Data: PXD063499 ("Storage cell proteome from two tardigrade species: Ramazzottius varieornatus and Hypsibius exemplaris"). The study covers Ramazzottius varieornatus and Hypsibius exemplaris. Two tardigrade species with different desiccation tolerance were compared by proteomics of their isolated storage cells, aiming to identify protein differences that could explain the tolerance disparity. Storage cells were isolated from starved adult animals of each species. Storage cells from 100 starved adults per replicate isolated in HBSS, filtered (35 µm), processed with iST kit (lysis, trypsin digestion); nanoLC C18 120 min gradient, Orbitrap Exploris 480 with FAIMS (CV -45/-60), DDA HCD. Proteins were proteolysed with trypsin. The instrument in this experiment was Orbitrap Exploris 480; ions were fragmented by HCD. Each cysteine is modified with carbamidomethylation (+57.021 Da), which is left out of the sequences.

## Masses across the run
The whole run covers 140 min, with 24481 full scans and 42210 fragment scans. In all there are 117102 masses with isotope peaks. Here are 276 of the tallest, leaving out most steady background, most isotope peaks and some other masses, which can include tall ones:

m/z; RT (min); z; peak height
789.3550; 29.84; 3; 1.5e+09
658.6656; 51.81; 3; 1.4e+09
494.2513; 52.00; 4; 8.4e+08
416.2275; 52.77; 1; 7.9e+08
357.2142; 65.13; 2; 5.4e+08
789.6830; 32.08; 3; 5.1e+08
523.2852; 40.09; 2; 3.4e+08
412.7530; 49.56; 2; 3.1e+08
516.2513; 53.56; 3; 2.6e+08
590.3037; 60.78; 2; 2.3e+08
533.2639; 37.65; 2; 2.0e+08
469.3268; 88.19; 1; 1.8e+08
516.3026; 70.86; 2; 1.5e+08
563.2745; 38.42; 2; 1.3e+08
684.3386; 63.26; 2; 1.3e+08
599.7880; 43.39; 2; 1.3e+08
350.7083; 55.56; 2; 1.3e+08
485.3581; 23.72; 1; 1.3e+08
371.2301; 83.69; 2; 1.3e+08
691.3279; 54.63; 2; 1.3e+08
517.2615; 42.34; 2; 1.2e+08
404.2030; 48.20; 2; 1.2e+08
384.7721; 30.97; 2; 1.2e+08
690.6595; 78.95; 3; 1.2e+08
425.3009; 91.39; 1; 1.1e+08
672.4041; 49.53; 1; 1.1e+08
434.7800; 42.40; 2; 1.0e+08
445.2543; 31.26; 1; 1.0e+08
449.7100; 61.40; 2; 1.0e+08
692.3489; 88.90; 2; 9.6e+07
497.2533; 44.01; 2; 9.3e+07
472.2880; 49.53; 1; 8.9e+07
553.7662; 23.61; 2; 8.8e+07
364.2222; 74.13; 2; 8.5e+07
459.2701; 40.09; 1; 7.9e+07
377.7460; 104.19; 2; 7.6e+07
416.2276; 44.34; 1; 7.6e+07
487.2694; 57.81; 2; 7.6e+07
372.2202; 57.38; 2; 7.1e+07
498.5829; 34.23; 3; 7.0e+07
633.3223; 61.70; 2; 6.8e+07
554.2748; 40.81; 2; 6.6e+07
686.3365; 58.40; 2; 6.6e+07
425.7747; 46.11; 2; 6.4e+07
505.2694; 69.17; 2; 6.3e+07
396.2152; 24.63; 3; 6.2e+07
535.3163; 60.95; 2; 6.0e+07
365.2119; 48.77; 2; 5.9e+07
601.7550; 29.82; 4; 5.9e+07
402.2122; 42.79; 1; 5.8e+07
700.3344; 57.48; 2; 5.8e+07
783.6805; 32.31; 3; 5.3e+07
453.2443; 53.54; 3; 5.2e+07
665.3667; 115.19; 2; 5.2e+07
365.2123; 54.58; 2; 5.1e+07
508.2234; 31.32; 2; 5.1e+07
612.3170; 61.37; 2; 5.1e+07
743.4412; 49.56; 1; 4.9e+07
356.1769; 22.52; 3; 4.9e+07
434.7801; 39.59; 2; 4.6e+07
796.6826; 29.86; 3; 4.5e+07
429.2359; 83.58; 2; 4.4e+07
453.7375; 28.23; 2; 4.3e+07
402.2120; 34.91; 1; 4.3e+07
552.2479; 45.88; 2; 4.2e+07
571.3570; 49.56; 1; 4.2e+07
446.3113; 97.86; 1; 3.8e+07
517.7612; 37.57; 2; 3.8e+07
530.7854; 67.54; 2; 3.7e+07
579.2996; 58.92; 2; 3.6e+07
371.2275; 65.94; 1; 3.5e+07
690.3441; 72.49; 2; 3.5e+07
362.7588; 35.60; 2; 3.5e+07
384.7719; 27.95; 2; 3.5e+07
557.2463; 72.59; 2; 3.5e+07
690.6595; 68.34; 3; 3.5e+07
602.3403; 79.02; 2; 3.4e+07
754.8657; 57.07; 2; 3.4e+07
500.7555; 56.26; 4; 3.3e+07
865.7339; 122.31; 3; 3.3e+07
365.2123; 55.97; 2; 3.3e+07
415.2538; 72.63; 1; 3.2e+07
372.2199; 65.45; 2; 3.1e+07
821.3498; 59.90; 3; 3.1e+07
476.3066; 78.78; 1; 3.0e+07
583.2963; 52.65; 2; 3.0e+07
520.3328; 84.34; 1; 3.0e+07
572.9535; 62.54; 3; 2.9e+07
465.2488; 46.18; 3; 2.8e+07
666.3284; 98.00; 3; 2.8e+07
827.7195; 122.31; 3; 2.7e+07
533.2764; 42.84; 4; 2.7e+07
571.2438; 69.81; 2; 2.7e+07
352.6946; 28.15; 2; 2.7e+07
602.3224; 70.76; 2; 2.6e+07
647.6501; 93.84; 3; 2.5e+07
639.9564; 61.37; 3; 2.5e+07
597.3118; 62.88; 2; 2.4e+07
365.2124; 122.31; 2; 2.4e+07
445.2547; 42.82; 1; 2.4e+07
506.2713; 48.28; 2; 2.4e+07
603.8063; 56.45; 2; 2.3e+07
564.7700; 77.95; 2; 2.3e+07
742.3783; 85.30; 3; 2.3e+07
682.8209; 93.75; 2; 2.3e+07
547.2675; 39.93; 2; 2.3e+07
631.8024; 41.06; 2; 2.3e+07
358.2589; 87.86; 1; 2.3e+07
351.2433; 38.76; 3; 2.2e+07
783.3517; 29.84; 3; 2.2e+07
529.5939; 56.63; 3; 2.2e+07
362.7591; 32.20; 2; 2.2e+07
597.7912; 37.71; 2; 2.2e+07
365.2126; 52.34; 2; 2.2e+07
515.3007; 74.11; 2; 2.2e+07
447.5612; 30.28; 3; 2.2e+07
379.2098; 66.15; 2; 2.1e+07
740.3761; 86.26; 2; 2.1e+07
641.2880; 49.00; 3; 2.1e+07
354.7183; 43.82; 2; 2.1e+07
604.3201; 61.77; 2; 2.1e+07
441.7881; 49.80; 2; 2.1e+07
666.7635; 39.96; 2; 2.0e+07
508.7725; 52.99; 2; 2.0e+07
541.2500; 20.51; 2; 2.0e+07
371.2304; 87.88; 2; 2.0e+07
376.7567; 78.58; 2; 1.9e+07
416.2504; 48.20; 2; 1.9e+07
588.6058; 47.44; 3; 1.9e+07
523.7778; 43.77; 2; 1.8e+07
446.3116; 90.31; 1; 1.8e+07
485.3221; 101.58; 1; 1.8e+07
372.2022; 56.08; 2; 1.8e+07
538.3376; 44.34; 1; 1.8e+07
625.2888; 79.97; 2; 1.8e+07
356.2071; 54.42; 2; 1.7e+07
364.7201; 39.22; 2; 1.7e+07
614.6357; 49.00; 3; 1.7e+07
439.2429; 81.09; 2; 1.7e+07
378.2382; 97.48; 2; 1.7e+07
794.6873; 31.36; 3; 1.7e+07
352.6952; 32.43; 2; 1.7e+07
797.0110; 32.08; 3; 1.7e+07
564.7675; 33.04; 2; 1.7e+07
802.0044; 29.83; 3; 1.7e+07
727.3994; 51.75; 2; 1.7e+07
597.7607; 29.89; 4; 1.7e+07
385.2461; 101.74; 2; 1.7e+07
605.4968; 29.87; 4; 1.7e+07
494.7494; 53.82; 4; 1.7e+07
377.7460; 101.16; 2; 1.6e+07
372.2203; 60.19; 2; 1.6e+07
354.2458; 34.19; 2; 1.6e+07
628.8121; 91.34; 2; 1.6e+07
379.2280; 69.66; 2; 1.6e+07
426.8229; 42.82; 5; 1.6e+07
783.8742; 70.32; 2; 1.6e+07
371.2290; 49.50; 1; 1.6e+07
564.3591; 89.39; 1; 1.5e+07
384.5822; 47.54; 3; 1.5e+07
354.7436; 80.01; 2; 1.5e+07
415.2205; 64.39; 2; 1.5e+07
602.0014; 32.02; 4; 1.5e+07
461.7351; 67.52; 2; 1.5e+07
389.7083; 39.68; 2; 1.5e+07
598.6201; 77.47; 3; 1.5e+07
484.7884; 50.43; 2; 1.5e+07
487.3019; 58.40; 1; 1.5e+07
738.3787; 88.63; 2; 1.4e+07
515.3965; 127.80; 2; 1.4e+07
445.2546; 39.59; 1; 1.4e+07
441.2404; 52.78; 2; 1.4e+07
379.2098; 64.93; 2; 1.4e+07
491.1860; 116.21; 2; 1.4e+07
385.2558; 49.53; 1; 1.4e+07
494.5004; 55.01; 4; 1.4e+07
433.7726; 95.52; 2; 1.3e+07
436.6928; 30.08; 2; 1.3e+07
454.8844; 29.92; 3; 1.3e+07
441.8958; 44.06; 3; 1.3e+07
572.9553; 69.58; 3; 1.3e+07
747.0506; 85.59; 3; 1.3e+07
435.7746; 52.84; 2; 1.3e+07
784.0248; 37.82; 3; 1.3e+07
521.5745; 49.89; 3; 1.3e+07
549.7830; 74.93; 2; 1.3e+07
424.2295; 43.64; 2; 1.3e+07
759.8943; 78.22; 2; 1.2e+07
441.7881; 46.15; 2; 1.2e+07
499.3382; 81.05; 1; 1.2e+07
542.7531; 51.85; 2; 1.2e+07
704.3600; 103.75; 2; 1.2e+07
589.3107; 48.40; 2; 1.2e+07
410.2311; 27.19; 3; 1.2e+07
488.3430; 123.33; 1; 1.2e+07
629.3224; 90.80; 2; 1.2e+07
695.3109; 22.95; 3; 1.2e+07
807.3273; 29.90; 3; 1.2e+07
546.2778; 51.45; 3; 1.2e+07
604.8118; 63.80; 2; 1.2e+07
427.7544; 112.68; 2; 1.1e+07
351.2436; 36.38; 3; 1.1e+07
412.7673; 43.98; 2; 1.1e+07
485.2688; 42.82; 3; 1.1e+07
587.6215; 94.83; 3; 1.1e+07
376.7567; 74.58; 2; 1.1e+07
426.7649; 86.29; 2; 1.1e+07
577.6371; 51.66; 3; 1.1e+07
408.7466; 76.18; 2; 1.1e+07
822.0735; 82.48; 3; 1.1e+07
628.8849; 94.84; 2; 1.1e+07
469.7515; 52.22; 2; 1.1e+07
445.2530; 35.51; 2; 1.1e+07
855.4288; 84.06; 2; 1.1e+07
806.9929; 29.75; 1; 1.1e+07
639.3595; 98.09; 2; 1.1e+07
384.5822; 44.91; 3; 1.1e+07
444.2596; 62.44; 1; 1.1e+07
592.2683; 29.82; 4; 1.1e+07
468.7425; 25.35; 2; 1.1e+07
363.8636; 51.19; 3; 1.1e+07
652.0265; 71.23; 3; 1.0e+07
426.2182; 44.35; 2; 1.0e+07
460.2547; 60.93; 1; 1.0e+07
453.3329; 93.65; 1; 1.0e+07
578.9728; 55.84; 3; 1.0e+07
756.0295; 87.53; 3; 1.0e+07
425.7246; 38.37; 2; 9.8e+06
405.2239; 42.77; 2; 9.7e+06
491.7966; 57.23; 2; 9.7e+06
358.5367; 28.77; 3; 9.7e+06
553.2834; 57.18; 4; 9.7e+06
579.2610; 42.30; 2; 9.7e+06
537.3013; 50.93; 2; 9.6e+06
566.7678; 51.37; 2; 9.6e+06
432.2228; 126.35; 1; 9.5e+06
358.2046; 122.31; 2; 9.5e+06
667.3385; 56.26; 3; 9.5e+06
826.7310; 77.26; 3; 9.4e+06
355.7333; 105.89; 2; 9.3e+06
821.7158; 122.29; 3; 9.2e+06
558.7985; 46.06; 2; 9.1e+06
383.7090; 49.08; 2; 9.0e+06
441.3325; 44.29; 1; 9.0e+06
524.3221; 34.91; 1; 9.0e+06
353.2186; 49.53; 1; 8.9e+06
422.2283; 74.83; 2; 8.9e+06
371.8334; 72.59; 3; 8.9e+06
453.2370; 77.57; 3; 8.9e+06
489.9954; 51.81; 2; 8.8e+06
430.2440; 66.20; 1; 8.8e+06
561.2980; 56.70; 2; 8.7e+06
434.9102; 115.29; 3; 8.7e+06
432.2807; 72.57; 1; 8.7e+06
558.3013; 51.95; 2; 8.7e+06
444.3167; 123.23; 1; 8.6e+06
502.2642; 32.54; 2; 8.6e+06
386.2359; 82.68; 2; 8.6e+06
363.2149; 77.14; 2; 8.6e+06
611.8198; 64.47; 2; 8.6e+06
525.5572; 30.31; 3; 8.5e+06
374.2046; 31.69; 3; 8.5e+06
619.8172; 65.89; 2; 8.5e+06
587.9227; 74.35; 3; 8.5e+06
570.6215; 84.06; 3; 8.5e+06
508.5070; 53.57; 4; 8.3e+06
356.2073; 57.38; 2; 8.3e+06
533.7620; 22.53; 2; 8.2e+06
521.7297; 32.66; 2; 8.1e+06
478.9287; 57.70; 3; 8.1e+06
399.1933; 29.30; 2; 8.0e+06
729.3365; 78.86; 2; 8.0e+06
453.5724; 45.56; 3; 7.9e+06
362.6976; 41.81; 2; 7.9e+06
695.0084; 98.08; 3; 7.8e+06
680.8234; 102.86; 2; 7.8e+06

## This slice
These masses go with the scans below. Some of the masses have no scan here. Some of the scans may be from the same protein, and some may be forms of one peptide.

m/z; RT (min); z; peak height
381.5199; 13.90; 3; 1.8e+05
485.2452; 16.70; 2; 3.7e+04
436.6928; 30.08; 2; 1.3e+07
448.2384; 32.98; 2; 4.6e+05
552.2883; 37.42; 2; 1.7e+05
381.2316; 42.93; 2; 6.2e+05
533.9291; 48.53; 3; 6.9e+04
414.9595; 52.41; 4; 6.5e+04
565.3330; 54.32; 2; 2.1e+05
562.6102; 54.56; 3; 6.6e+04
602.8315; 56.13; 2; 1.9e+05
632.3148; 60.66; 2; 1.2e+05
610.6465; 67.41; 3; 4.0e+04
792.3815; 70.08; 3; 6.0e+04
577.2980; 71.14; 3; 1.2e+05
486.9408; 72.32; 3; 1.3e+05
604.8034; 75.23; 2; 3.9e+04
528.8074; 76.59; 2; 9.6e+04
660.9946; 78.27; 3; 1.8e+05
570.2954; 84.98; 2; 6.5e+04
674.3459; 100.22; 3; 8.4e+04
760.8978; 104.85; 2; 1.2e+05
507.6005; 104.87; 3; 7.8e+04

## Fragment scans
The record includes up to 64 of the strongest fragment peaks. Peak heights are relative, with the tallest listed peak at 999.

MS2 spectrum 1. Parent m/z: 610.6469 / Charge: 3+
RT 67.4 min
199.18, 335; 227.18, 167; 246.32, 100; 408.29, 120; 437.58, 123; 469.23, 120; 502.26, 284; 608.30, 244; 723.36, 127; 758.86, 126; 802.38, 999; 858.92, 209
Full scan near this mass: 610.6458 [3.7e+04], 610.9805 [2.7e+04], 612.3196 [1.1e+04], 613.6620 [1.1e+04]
First choice: ILSATEPDLRDDESLR [90%]
Protein: Fumarylacetoacetase (BV898_05801, A0A1W0WYG8)
Assigned peaks:
- 199.18: a2
- 227.18: b2
- 502.26: y8++
- 608.30: y10++
- 802.38: y14++
- 858.92: y15++

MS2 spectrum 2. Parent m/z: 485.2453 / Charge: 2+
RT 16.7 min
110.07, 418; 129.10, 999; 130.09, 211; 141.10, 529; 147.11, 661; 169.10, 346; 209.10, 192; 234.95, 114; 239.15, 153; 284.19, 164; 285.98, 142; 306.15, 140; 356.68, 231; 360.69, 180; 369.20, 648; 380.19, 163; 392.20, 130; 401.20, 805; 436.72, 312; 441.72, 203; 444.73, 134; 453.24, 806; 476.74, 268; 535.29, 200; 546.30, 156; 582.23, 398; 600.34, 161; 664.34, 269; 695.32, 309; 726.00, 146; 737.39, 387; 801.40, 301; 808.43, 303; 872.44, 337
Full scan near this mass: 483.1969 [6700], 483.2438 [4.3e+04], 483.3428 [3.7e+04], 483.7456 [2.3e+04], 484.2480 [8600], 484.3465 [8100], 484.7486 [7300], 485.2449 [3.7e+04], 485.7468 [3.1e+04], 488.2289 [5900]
First choice: PAHEM[+15.9949]LQK [99%]
Protein: 40S ribosomal protein S12 (BV898_12551, A0A1W0WDF9)
Assigned peaks:
- 110.07: imm H
- 129.10: y1-H2O
- 130.09: y1-NH3
- 141.10: a2
- 147.11: y1
- 169.10: b2
- 209.10: int(AH)
- 306.15: b3
- 392.20: y6-H2O++
- 401.20: y6++
- 436.72: y7++
- 453.24: precursor-CH4SO++
- 476.74: precursor-NH3++
- 535.29: y4
- 582.23: b5
- 600.34: y5-CH4SO
- 664.34: y5
- 695.32: b6
- 737.39: y6-CH4SO
- 801.40: y6
- 872.44: y7

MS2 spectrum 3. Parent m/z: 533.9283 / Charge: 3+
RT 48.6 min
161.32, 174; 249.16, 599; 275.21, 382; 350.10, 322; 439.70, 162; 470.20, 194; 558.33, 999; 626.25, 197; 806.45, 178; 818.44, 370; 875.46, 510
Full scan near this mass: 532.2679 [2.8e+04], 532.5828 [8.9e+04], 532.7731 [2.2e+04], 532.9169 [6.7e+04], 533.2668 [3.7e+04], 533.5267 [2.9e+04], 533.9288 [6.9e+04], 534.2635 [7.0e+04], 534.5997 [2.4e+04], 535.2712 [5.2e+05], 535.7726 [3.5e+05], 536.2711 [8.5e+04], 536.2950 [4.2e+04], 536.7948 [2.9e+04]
First choice: YLDSM[+15.9949]VGPYPADKK [90%]
Protein: Dipeptidyl aminopeptidase BIII (BV898_06881, A0A1W0WV00)
Assigned peaks:
- 249.16: a2
- 275.21: y2
- 350.10: int(DSM[+15.9949])
- 558.33: y5
- 626.25: b5
- 818.44: y7
- 875.46: y8

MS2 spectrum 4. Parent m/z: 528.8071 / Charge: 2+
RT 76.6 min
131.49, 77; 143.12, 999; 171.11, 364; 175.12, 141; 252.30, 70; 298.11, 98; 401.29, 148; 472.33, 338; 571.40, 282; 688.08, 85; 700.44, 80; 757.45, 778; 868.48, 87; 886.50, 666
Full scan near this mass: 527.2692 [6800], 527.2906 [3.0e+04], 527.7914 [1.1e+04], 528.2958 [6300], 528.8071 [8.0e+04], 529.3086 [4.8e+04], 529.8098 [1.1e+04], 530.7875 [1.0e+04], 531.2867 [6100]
First choice: GLEGEVALIR [99%]
Protein: 2-oxoglutarate dehydrogenase complex component E1 (BV898_11087, A0A1W0WHN3)
Assigned peaks:
- 143.12: a2
- 171.11: b2
- 175.12: y1
- 401.29: y3
- 472.33: y4
- 571.40: y5
- 700.44: y6
- 757.45: y7
- 868.48: y8-H2O
- 886.50: y8

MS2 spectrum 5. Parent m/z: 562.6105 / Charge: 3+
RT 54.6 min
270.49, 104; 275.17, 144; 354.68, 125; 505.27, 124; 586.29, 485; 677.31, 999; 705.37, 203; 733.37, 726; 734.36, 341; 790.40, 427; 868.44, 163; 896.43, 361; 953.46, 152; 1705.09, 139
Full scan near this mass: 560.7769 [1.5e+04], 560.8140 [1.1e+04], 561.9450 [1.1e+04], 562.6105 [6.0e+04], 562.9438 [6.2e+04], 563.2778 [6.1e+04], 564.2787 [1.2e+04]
First choice: TRAEQFYLGDETGAK [90%]
Protein: 2-oxoglutarate dehydrogenase complex component E1 (BV898_11087, A0A1W0WHN3)
Assigned peaks:
- 275.17: y3
- 505.27: y5
- 586.29: b5
- 677.31: y7
- 705.37: a6
- 733.37: b6
- 790.40: y8
- 896.43: b7
- 953.46: y9

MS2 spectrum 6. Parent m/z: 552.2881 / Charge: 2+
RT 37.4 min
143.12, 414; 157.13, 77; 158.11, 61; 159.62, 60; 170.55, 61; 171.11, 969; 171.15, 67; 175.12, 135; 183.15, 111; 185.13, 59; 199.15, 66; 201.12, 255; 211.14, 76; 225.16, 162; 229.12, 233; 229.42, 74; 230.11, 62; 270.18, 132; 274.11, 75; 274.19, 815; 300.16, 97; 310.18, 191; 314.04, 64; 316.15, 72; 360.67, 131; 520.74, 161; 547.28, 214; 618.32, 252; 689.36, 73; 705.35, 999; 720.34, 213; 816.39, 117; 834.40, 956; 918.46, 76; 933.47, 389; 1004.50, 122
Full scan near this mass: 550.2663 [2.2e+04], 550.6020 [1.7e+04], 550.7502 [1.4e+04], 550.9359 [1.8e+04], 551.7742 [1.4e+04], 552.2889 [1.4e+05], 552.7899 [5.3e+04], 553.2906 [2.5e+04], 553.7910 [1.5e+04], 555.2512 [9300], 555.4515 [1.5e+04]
First choice: VAVESASADVR [99%]
Protein: histone deacetylase (BV898_13800, A0A1W0W9T9)
Assigned peaks:
- 143.12: a2
- 171.11: b2
- 175.12: y1
- 201.12: int(VE-CO)
- 229.12: int(VE)
- 270.18: b3
- 274.19: y2
- 300.16: int(AVE)
- 316.15: int(VES)
- 547.28: y5
- 618.32: y6
- 705.35: y7
- 816.39: y8-H2O
- 834.40: y8
- 933.47: y9
- 1004.50: y10

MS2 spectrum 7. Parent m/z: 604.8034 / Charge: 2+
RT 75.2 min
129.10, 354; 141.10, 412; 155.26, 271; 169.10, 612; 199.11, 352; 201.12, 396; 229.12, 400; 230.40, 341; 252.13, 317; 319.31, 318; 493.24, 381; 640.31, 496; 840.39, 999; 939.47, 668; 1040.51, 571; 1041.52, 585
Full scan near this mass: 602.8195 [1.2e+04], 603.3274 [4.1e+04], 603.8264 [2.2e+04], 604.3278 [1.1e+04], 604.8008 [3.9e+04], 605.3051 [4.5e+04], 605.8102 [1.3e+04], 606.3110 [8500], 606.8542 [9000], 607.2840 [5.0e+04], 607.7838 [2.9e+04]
First choice: APTVAEFGAW[+31.9898]K [85%]
Protein: Dipeptidyl aminopeptidase BIII (BV898_06881, A0A1W0WV00)
Assigned peaks:
- 129.10: y1-H2O
- 141.10: a2
- 169.10: b2
- 199.11: int(PT)
- 201.12: int(TV)
- 252.13: b3-H2O
- 493.24: y4
- 640.31: y5
- 840.39: y7
- 939.47: y8
- 1040.51: y9
- 1041.52: y9 13C

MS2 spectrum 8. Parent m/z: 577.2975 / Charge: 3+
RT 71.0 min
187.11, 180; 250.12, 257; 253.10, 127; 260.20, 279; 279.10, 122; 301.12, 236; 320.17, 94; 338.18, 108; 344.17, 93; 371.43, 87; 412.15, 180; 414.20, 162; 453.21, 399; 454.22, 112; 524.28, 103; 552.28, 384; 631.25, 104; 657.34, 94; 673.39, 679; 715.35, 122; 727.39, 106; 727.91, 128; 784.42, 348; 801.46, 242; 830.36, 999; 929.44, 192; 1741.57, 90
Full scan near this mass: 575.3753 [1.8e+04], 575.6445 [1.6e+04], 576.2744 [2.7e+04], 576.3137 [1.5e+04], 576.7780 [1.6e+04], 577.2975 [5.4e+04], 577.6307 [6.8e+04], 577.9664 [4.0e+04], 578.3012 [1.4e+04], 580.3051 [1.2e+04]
First choice: SIHDVYDVQGDQLIK [99%]
Protein: Secretory-abundant heat soluble protein 33020 (SAHS 33020, P0CU39)
Assigned peaks:
- 253.10: int(HD)
- 260.20: y2
- 279.10: int(YD)
- 301.12: int(QGD)
- 320.17: b3-H2O
- 338.18: b3
- 414.20: int(GDQL)
- 453.21: b4
- 552.28: b5
- 673.39: y6
- 715.35: b6
- 784.42: y7-NH3
- 801.46: y7
- 830.36: b7
- 929.44: b8

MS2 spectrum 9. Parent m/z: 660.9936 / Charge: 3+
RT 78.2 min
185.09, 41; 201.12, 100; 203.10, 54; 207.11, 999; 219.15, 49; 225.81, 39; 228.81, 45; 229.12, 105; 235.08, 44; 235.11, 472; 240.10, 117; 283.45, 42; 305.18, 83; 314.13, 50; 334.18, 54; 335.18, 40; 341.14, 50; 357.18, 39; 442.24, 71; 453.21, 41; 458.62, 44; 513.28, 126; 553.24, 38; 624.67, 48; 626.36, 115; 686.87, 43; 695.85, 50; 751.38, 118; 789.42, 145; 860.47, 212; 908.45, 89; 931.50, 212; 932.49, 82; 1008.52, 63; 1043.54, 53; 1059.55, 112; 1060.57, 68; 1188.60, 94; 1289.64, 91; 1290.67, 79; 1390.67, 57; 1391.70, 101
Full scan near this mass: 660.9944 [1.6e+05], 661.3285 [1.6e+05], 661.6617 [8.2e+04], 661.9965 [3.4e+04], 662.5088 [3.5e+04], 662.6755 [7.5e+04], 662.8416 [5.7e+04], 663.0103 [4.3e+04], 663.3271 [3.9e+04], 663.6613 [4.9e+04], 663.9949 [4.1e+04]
First choice: SFVEQTTEQAAYLAHSAK [99%]
Protein: Uncharacterized protein (BV898_09692, A0A1W0WLX8)
Assigned peaks:
- 185.09: int(TT-H2O)
- 201.12: y2-NH3
- 203.10: int(TT)
- 207.11: a2
- 229.12: int(VE)
- 235.11: b2
- 305.18: y3
- 334.18: b3
- 357.18: int(VEQ)
- 442.24: y4
- 513.28: y5
- 626.36: y6
- 695.85: y13++
- 751.38: y14-NH3++
- 789.42: y7
- 860.47: y8
- 931.50: y9
- 1059.55: y10
- 1188.60: y11
- 1289.64: y12
- 1390.67: y13

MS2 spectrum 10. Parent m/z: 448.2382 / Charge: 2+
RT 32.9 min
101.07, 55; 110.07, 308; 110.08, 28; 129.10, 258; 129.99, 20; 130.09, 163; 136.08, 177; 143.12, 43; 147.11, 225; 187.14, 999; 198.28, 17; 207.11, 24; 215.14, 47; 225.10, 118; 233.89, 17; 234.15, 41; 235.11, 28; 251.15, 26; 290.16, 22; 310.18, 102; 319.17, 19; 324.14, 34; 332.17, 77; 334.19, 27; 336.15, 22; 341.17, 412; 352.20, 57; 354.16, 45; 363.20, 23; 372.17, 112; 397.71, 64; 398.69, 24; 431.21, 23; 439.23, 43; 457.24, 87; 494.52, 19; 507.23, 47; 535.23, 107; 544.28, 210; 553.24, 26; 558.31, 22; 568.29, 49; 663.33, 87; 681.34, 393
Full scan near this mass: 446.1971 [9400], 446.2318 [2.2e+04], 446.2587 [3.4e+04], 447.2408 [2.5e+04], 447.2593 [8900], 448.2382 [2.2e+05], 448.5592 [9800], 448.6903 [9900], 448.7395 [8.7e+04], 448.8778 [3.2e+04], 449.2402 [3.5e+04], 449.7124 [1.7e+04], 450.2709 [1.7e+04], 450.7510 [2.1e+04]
First choice: TIHSFYK [99%]
Protein: Secretory-abundant heat soluble protein 33020 (SAHS 33020, P0CU39)
Assigned peaks:
- 110.07: imm H
- 129.10: y1-H2O
- 130.09: y1-NH3
- 136.08: imm Y
- 147.11: y1
- 187.14: a2
- 207.11: int(SF-CO)
- 215.14: b2
- 225.10: int(HS)
- 235.11: int(SF)
- 251.15: int(IH)
- 310.18: y2
- 332.17: y5-H2O++
- 334.19: b3-H2O
- 341.17: y5++
- 352.20: b3
- 354.16: int(HSF-H2O)
- 372.17: int(HSF)
- 397.71: y6++
- 439.23: b4
- 457.24: y3
- 535.23: int(HSFY)
- 544.28: y4
- 568.29: b5-H2O
- 663.33: y5-H2O
- 681.34: y5

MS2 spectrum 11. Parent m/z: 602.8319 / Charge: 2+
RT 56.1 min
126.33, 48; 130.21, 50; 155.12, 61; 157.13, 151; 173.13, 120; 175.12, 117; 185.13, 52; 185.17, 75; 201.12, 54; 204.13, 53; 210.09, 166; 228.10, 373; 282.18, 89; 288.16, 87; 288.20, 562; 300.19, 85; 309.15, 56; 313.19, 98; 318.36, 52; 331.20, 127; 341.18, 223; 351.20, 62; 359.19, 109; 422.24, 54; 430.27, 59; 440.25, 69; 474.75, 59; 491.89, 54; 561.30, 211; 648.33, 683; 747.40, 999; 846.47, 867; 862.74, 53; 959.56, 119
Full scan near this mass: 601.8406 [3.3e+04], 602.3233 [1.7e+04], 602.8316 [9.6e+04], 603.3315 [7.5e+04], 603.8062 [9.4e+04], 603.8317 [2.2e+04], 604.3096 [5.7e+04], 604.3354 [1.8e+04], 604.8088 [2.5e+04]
First choice: ASSIVVSGTDIR [99%]
Protein: Fumarylacetoacetase (BV898_05801, A0A1W0WYG8)
Assigned peaks:
- 173.13: int(SI-CO)
- 175.12: y1
- 201.12: int(SI)
- 228.10: b3-H2O
- 282.18: int(SIV-H2O)
- 288.20: y2
- 300.19: int(SIV)
- 331.20: a4
- 341.18: b4-H2O
- 359.19: b4
- 440.25: b5-H2O
- 561.30: y5
- 648.33: y6
- 747.40: y7
- 846.47: y8
- 959.56: y9

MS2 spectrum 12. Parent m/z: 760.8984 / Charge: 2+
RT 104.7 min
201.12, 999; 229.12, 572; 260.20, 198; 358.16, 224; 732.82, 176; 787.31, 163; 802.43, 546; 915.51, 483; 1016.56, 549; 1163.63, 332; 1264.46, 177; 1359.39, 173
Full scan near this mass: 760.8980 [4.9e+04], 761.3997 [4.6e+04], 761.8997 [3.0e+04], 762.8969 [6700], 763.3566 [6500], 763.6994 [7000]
First choice: DIEFTLGQEVEIK [99%]
Protein: Secretory-abundant heat soluble protein 33020 (SAHS 33020, P0CU39) (or a close relative)
Assigned peaks:
- 201.12: a2
- 229.12: b2
- 260.20: y2
- 358.16: b3
- 802.43: y7
- 915.51: y8
- 1016.56: y9
- 1163.63: y10

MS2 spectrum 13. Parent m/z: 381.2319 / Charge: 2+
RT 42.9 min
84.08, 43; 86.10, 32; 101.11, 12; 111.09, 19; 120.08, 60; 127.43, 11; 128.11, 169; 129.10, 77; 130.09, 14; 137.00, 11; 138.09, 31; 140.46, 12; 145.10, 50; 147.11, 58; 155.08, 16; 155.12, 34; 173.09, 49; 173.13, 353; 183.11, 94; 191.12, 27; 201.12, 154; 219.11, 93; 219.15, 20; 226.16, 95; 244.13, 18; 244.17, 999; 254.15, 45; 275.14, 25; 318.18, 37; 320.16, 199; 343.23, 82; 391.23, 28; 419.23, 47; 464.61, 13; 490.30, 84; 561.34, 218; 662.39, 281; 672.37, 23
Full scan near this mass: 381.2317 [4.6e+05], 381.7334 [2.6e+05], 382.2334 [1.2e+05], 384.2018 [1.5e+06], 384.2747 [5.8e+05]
First choice: VTAFVPK [99%]
Protein: Small ribosomal subunit protein uS12 (BV898_08139, A0A1W0WRM1)
Assigned peaks:
- 84.08: imm K-NH3
- 101.11: imm K
- 120.08: imm F
- 129.10: y1-H2O
- 130.09: y1-NH3
- 145.10: int(TA-CO)
- 147.11: y1
- 155.08: int(TA-H2O)
- 173.09: int(TA)
- 173.13: a2
- 183.11: b2-H2O
- 191.12: int(AF-CO)
- 201.12: b2
- 219.11: int(AF)
- 226.16: y2-H2O
- 244.17: y2
- 254.15: b3-H2O
- 318.18: int(AFV)
- 320.16: int(TAF)
- 343.23: y3
- 391.23: a4
- 419.23: b4
- 490.30: y4
- 561.34: y5
- 662.39: y6

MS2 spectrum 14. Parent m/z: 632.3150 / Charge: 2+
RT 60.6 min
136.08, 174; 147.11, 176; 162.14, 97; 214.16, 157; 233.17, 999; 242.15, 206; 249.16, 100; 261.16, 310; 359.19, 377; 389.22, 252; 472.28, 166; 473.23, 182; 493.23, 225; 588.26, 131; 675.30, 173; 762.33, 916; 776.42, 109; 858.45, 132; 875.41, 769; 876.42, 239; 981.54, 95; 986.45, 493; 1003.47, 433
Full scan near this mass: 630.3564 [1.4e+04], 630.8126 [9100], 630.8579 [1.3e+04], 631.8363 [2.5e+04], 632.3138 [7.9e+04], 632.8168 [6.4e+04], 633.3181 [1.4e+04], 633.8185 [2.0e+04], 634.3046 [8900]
First choice: FLQLSSDNPDK [99%]
Protein: 2-oxoglutarate dehydrogenase complex component E1 (BV898_11087, A0A1W0WHN3)
Assigned peaks:
- 147.11: y1
- 214.16: int(LQ-CO)
- 233.17: a2
- 242.15: int(LQ)
- 261.16: b2
- 359.19: y3
- 389.22: b3
- 473.23: y4
- 493.23: y9-H2O++
- 588.26: y5
- 675.30: y6
- 762.33: y7
- 875.41: y8
- 986.45: y9-NH3
- 1003.47: y9

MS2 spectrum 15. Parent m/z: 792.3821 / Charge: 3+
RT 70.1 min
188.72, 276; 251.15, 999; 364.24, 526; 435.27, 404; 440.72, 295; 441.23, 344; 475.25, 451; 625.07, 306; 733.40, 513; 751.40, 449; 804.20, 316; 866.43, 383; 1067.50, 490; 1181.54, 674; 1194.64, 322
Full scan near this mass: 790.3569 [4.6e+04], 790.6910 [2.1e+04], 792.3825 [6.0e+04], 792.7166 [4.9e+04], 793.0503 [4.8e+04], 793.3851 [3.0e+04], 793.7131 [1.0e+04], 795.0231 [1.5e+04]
First choice: LHIAPSNM[+15.9949]SNLNSNDYLNDVK [99%]
Protein: histone deacetylase (BV898_13800, A0A1W0W9T9)
Assigned peaks:
- 251.15: b2
- 364.24: b3
- 435.27: b4
- 440.72: b8++
- 475.25: y4
- 733.40: b7
- 751.40: y6
- 866.43: y7
- 1067.50: y9
- 1181.54: y10

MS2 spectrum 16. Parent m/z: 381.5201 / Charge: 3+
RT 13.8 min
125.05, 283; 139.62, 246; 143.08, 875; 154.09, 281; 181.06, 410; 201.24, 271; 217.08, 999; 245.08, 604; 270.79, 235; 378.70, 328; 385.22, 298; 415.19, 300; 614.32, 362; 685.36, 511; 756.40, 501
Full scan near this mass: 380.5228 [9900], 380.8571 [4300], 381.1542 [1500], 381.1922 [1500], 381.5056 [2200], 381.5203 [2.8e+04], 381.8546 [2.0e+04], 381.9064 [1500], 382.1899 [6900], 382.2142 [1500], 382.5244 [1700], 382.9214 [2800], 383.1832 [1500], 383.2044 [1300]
First choice: DEAAAATQHTK [99%]
Protein: Uncharacterized protein (BV898_09692, A0A1W0WLX8)
Assigned peaks:
- 143.08: int(AA)
- 217.08: a2
- 245.08: b2
- 378.70: y7++
- 385.22: y3
- 685.36: y6
- 756.40: y7

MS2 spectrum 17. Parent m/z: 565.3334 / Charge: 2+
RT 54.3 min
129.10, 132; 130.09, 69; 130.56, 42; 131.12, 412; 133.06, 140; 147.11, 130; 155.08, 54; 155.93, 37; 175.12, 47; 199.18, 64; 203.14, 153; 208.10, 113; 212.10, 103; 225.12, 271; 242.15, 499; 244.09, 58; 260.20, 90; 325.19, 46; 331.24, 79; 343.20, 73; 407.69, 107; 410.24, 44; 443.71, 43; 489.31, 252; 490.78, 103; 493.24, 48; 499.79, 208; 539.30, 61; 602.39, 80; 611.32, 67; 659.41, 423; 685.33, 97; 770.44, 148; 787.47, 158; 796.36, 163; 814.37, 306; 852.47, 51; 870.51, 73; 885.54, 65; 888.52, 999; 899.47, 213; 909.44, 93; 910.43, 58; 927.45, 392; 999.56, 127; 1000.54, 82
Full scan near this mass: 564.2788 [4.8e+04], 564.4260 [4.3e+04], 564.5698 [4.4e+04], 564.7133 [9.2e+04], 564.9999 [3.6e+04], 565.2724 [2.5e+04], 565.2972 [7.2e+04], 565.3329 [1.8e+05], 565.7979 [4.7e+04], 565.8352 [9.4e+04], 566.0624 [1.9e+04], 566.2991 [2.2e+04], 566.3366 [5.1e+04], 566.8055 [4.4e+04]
First choice: LQTQGLGTALK [98%]
Assigned peaks:
- 129.10: y1-H2O
- 130.09: y1-NH3
- 147.11: y1
- 225.12: b2-NH3
- 242.15: b2
- 260.20: y2
- 331.24: y3
- 343.20: b3
- 489.31: y5
- 499.79: y10-H2O++
- 602.39: y6
- 659.41: y7
- 770.44: y8-NH3
- 787.47: y8
- 852.47: b9-H2O
- 870.51: y9-H2O
- 888.52: y9
- 999.56: y10-NH3

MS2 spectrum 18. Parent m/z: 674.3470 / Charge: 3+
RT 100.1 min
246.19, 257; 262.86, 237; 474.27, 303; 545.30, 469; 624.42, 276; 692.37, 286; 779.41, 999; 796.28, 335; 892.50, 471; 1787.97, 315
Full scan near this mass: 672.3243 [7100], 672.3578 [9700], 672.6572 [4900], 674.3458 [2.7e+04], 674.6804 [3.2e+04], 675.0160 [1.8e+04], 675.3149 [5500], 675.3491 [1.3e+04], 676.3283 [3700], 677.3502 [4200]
First choice: SPITSEVAAGSEISFAGLER [90%]
Protein: Dipeptidyl aminopeptidase BIII (BV898_06881, A0A1W0WV00)
Assigned peaks:
- 474.27: y4
- 545.30: y5
- 692.37: y6
- 779.41: y7

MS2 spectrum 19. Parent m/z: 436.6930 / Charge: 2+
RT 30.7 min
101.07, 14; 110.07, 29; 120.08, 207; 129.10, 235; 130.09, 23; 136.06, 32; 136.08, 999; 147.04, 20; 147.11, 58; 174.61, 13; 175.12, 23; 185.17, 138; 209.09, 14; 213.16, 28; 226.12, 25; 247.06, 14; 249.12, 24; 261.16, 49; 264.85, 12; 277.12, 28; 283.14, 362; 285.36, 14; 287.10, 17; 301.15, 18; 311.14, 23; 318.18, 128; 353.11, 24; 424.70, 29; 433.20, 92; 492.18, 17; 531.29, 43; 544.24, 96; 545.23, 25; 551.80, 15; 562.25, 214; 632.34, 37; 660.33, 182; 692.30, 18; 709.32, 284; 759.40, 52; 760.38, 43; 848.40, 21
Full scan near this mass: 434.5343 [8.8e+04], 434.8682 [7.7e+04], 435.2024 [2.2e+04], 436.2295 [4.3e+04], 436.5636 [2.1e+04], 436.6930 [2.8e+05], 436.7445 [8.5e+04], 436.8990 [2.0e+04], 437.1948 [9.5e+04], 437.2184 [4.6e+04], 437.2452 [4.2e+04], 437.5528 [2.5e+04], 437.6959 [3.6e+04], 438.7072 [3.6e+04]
First choice: YFEDGNK [99%]
Protein: Secretory-abundant heat soluble protein 33020 (SAHS 33020, P0CU39)
Assigned peaks:
- 120.08: imm F
- 129.10: y1-H2O
- 130.09: y1-NH3
- 136.08: imm Y
- 147.11: y1
- 249.12: int(FE-CO)
- 261.16: y2
- 277.12: int(FE)
- 283.14: a2
- 287.10: int(DGN)
- 301.15: y3-NH3
- 311.14: b2
- 318.18: y3
- 433.20: y4
- 544.24: y5-H2O
- 562.25: y5
- 692.30: y6-NH3
- 709.32: y6

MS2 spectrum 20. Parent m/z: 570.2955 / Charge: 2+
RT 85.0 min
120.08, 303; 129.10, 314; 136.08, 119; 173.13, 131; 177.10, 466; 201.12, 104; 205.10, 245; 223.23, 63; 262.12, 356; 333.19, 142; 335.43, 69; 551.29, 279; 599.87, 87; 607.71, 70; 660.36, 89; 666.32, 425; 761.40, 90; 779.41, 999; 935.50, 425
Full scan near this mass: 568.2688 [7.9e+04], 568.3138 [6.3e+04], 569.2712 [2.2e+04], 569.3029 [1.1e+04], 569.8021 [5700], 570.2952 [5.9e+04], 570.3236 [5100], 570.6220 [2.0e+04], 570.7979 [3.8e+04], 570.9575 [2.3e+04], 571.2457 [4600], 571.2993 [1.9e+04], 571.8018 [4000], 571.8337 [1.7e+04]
First choice: GFGVLDVNYR [99%]
Protein: Dipeptidyl aminopeptidase BIII (BV898_06881, A0A1W0WV00)
Assigned peaks:
- 120.08: imm F
- 136.08: imm Y
- 177.10: a2
- 205.10: b2
- 262.12: b3
- 551.29: y4
- 666.32: y5
- 761.40: y6-H2O
- 779.41: y6
- 935.50: y8

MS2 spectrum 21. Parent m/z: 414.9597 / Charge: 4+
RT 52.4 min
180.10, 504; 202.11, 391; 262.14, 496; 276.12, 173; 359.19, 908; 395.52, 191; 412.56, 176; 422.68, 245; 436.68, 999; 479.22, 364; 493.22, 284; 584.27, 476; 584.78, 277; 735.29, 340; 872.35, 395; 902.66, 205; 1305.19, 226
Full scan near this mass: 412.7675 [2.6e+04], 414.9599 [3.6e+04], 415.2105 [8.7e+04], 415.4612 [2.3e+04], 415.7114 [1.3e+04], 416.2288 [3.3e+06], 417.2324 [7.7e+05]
First choice: [-17.0265]-QGEHYHHILSLPDK [90%]
Protein: Secretory-abundant heat soluble protein 33020 (SAHS 33020, P0CU39)
Assigned peaks:
- 180.10: y3++
- 262.14: y2
- 359.19: y3
- 436.68: b7++
- 493.22: b8++
- 584.27: b10-H2O++
- 735.29: b6
- 872.35: b7

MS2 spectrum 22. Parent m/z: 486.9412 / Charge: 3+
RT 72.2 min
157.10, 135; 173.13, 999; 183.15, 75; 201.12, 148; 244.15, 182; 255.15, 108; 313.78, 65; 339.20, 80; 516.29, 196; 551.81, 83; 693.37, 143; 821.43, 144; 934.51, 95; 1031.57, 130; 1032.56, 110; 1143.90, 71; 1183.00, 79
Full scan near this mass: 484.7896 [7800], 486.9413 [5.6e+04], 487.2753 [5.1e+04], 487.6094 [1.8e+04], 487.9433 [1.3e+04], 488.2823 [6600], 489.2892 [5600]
First choice: SLGVAPLQTLSHHV [99%]
Protein: Malate dehydrogenase (BV898_08960, A0A1W0WP15)
Assigned peaks:
- 157.10: int(GV)
- 173.13: a2
- 201.12: b2
- 255.15: y2
- 339.20: b4-H2O
- 516.29: y9++
- 551.81: y10++
- 693.37: y6
- 821.43: y7
- 934.51: y8
- 1031.57: y9

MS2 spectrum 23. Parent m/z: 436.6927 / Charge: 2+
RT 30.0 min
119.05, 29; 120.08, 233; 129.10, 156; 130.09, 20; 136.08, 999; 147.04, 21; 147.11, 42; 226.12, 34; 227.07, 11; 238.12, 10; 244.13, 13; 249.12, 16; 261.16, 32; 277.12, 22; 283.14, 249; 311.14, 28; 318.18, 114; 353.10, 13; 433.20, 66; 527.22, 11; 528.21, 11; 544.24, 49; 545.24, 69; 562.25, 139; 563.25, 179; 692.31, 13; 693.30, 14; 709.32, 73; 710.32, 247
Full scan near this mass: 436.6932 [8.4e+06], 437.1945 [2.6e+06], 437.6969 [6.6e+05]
The same precursor as scan 19. Shared peaks include that scan's b2, y1, y2, y3, y4, y5 and y6.
First choice: YFEDGNK [99%]
Protein: Secretory-abundant heat soluble protein 33020 (SAHS 33020, P0CU39)
Assigned peaks:
- 120.08: imm F
- 129.10: y1-H2O
- 130.09: y1-NH3
- 136.08: imm Y
- 147.11: y1
- 244.13: y2-NH3
- 249.12: int(FE-CO)
- 261.16: y2
- 277.12: int(FE)
- 283.14: a2
- 311.14: b2
- 318.18: y3
- 433.20: y4
- 544.24: y5-H2O
- 562.25: y5
- 709.32: y6

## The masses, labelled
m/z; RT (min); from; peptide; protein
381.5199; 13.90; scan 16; DEAAAATQHTK; Uncharacterized protein (A0A1W0WLX8)
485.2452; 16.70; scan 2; PAHEM[+15.9949]LQK; 40S ribosomal protein S12 (A0A1W0WDF9)
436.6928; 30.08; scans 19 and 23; YFEDGNK; SAHS 33020
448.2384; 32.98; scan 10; TIHSFYK; SAHS 33020
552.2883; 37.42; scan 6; VAVESASADVR; histone deacetylase (A0A1W0W9T9)
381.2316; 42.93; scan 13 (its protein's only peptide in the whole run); VTAFVPK; Small ribosomal subunit protein uS12 (A0A1W0WRM1) (rests on one peptide)
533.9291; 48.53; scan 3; YLDSM[+15.9949]VGPYPADKK; Dipeptidyl aminopeptidase BIII (A0A1W0WV00)
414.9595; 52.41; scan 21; [-17.0265]-QGEHYHHILSLPDK; SAHS 33020
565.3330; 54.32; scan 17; LQTQGLGTALK; -
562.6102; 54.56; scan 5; TRAEQFYLGDETGAK; 2-oxoglutarate dehydrogenase complex component E1 (A0A1W0WHN3)
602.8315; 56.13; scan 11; ASSIVVSGTDIR; Fumarylacetoacetase (A0A1W0WYG8)
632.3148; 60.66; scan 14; FLQLSSDNPDK; 2-oxoglutarate dehydrogenase complex component E1 (A0A1W0WHN3)
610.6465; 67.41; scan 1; ILSATEPDLRDDESLR; Fumarylacetoacetase (A0A1W0WYG8)
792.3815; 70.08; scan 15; LHIAPSNM[+15.9949]SNLNSNDYLNDVK; histone deacetylase (A0A1W0W9T9)
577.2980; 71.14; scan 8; SIHDVYDVQGDQLIK; SAHS 33020
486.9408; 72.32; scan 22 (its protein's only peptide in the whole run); SLGVAPLQTLSHHV; Malate dehydrogenase (A0A1W0WP15) (rests on one peptide)
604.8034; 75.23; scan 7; APTVAEFGAW[+31.9898]K; Dipeptidyl aminopeptidase BIII (A0A1W0WV00)
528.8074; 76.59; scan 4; GLEGEVALIR; 2-oxoglutarate dehydrogenase complex component E1 (A0A1W0WHN3)
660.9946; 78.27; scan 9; SFVEQTTEQAAYLAHSAK; Uncharacterized protein (A0A1W0WLX8)
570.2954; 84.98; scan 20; GFGVLDVNYR; Dipeptidyl aminopeptidase BIII (A0A1W0WV00)
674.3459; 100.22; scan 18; SPITSEVAAGSEISFAGLER; Dipeptidyl aminopeptidase BIII (A0A1W0WV00)
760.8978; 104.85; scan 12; DIEFTLGQEVEIK; SAHS 33020 (or a close relative)
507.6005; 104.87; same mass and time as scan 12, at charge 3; DIEFTLGQEVEIK; SAHS 33020 (or a close relative)

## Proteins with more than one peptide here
- Scans 1 and 11: 2 peptides of Fumarylacetoacetase (BV898_05801, A0A1W0WYG8). These scans cover residues 97-112 and 172-183 of its 427 residues.
- Scans 3, 7, 18 and 20: 4 peptides of Dipeptidyl aminopeptidase BIII (BV898_06881, A0A1W0WV00). These scans cover residues 2-32, 467-476 and 567-580 of its 678 residues.
- Scans 4, 5 and 14: 3 peptides of 2-oxoglutarate dehydrogenase complex component E1 (BV898_11087, A0A1W0WHN3). These scans cover residues 479-493, 885-895 and 1007-1016 of its 1120 residues.
- Scans 6 and 15: 2 peptides of histone deacetylase (BV898_13800, A0A1W0W9T9). These scans cover residues 352-372 and 406-416 of its 521 residues.
- Scans 8, 10, 12, 19, 21 and 23: 5 peptides of Secretory-abundant heat soluble protein 33020 (SAHS 33020, P0CU39). These scans cover residues 67-87, 92-104, 114-120 and 133-147 of its 168 residues. 1 of the peptides could also come from a close relative.
- Scans 9 and 16: 2 peptides of Uncharacterized protein (BV898_09692, A0A1W0WLX8). These scans cover residues 11-21 and 128-145 of its 221 residues.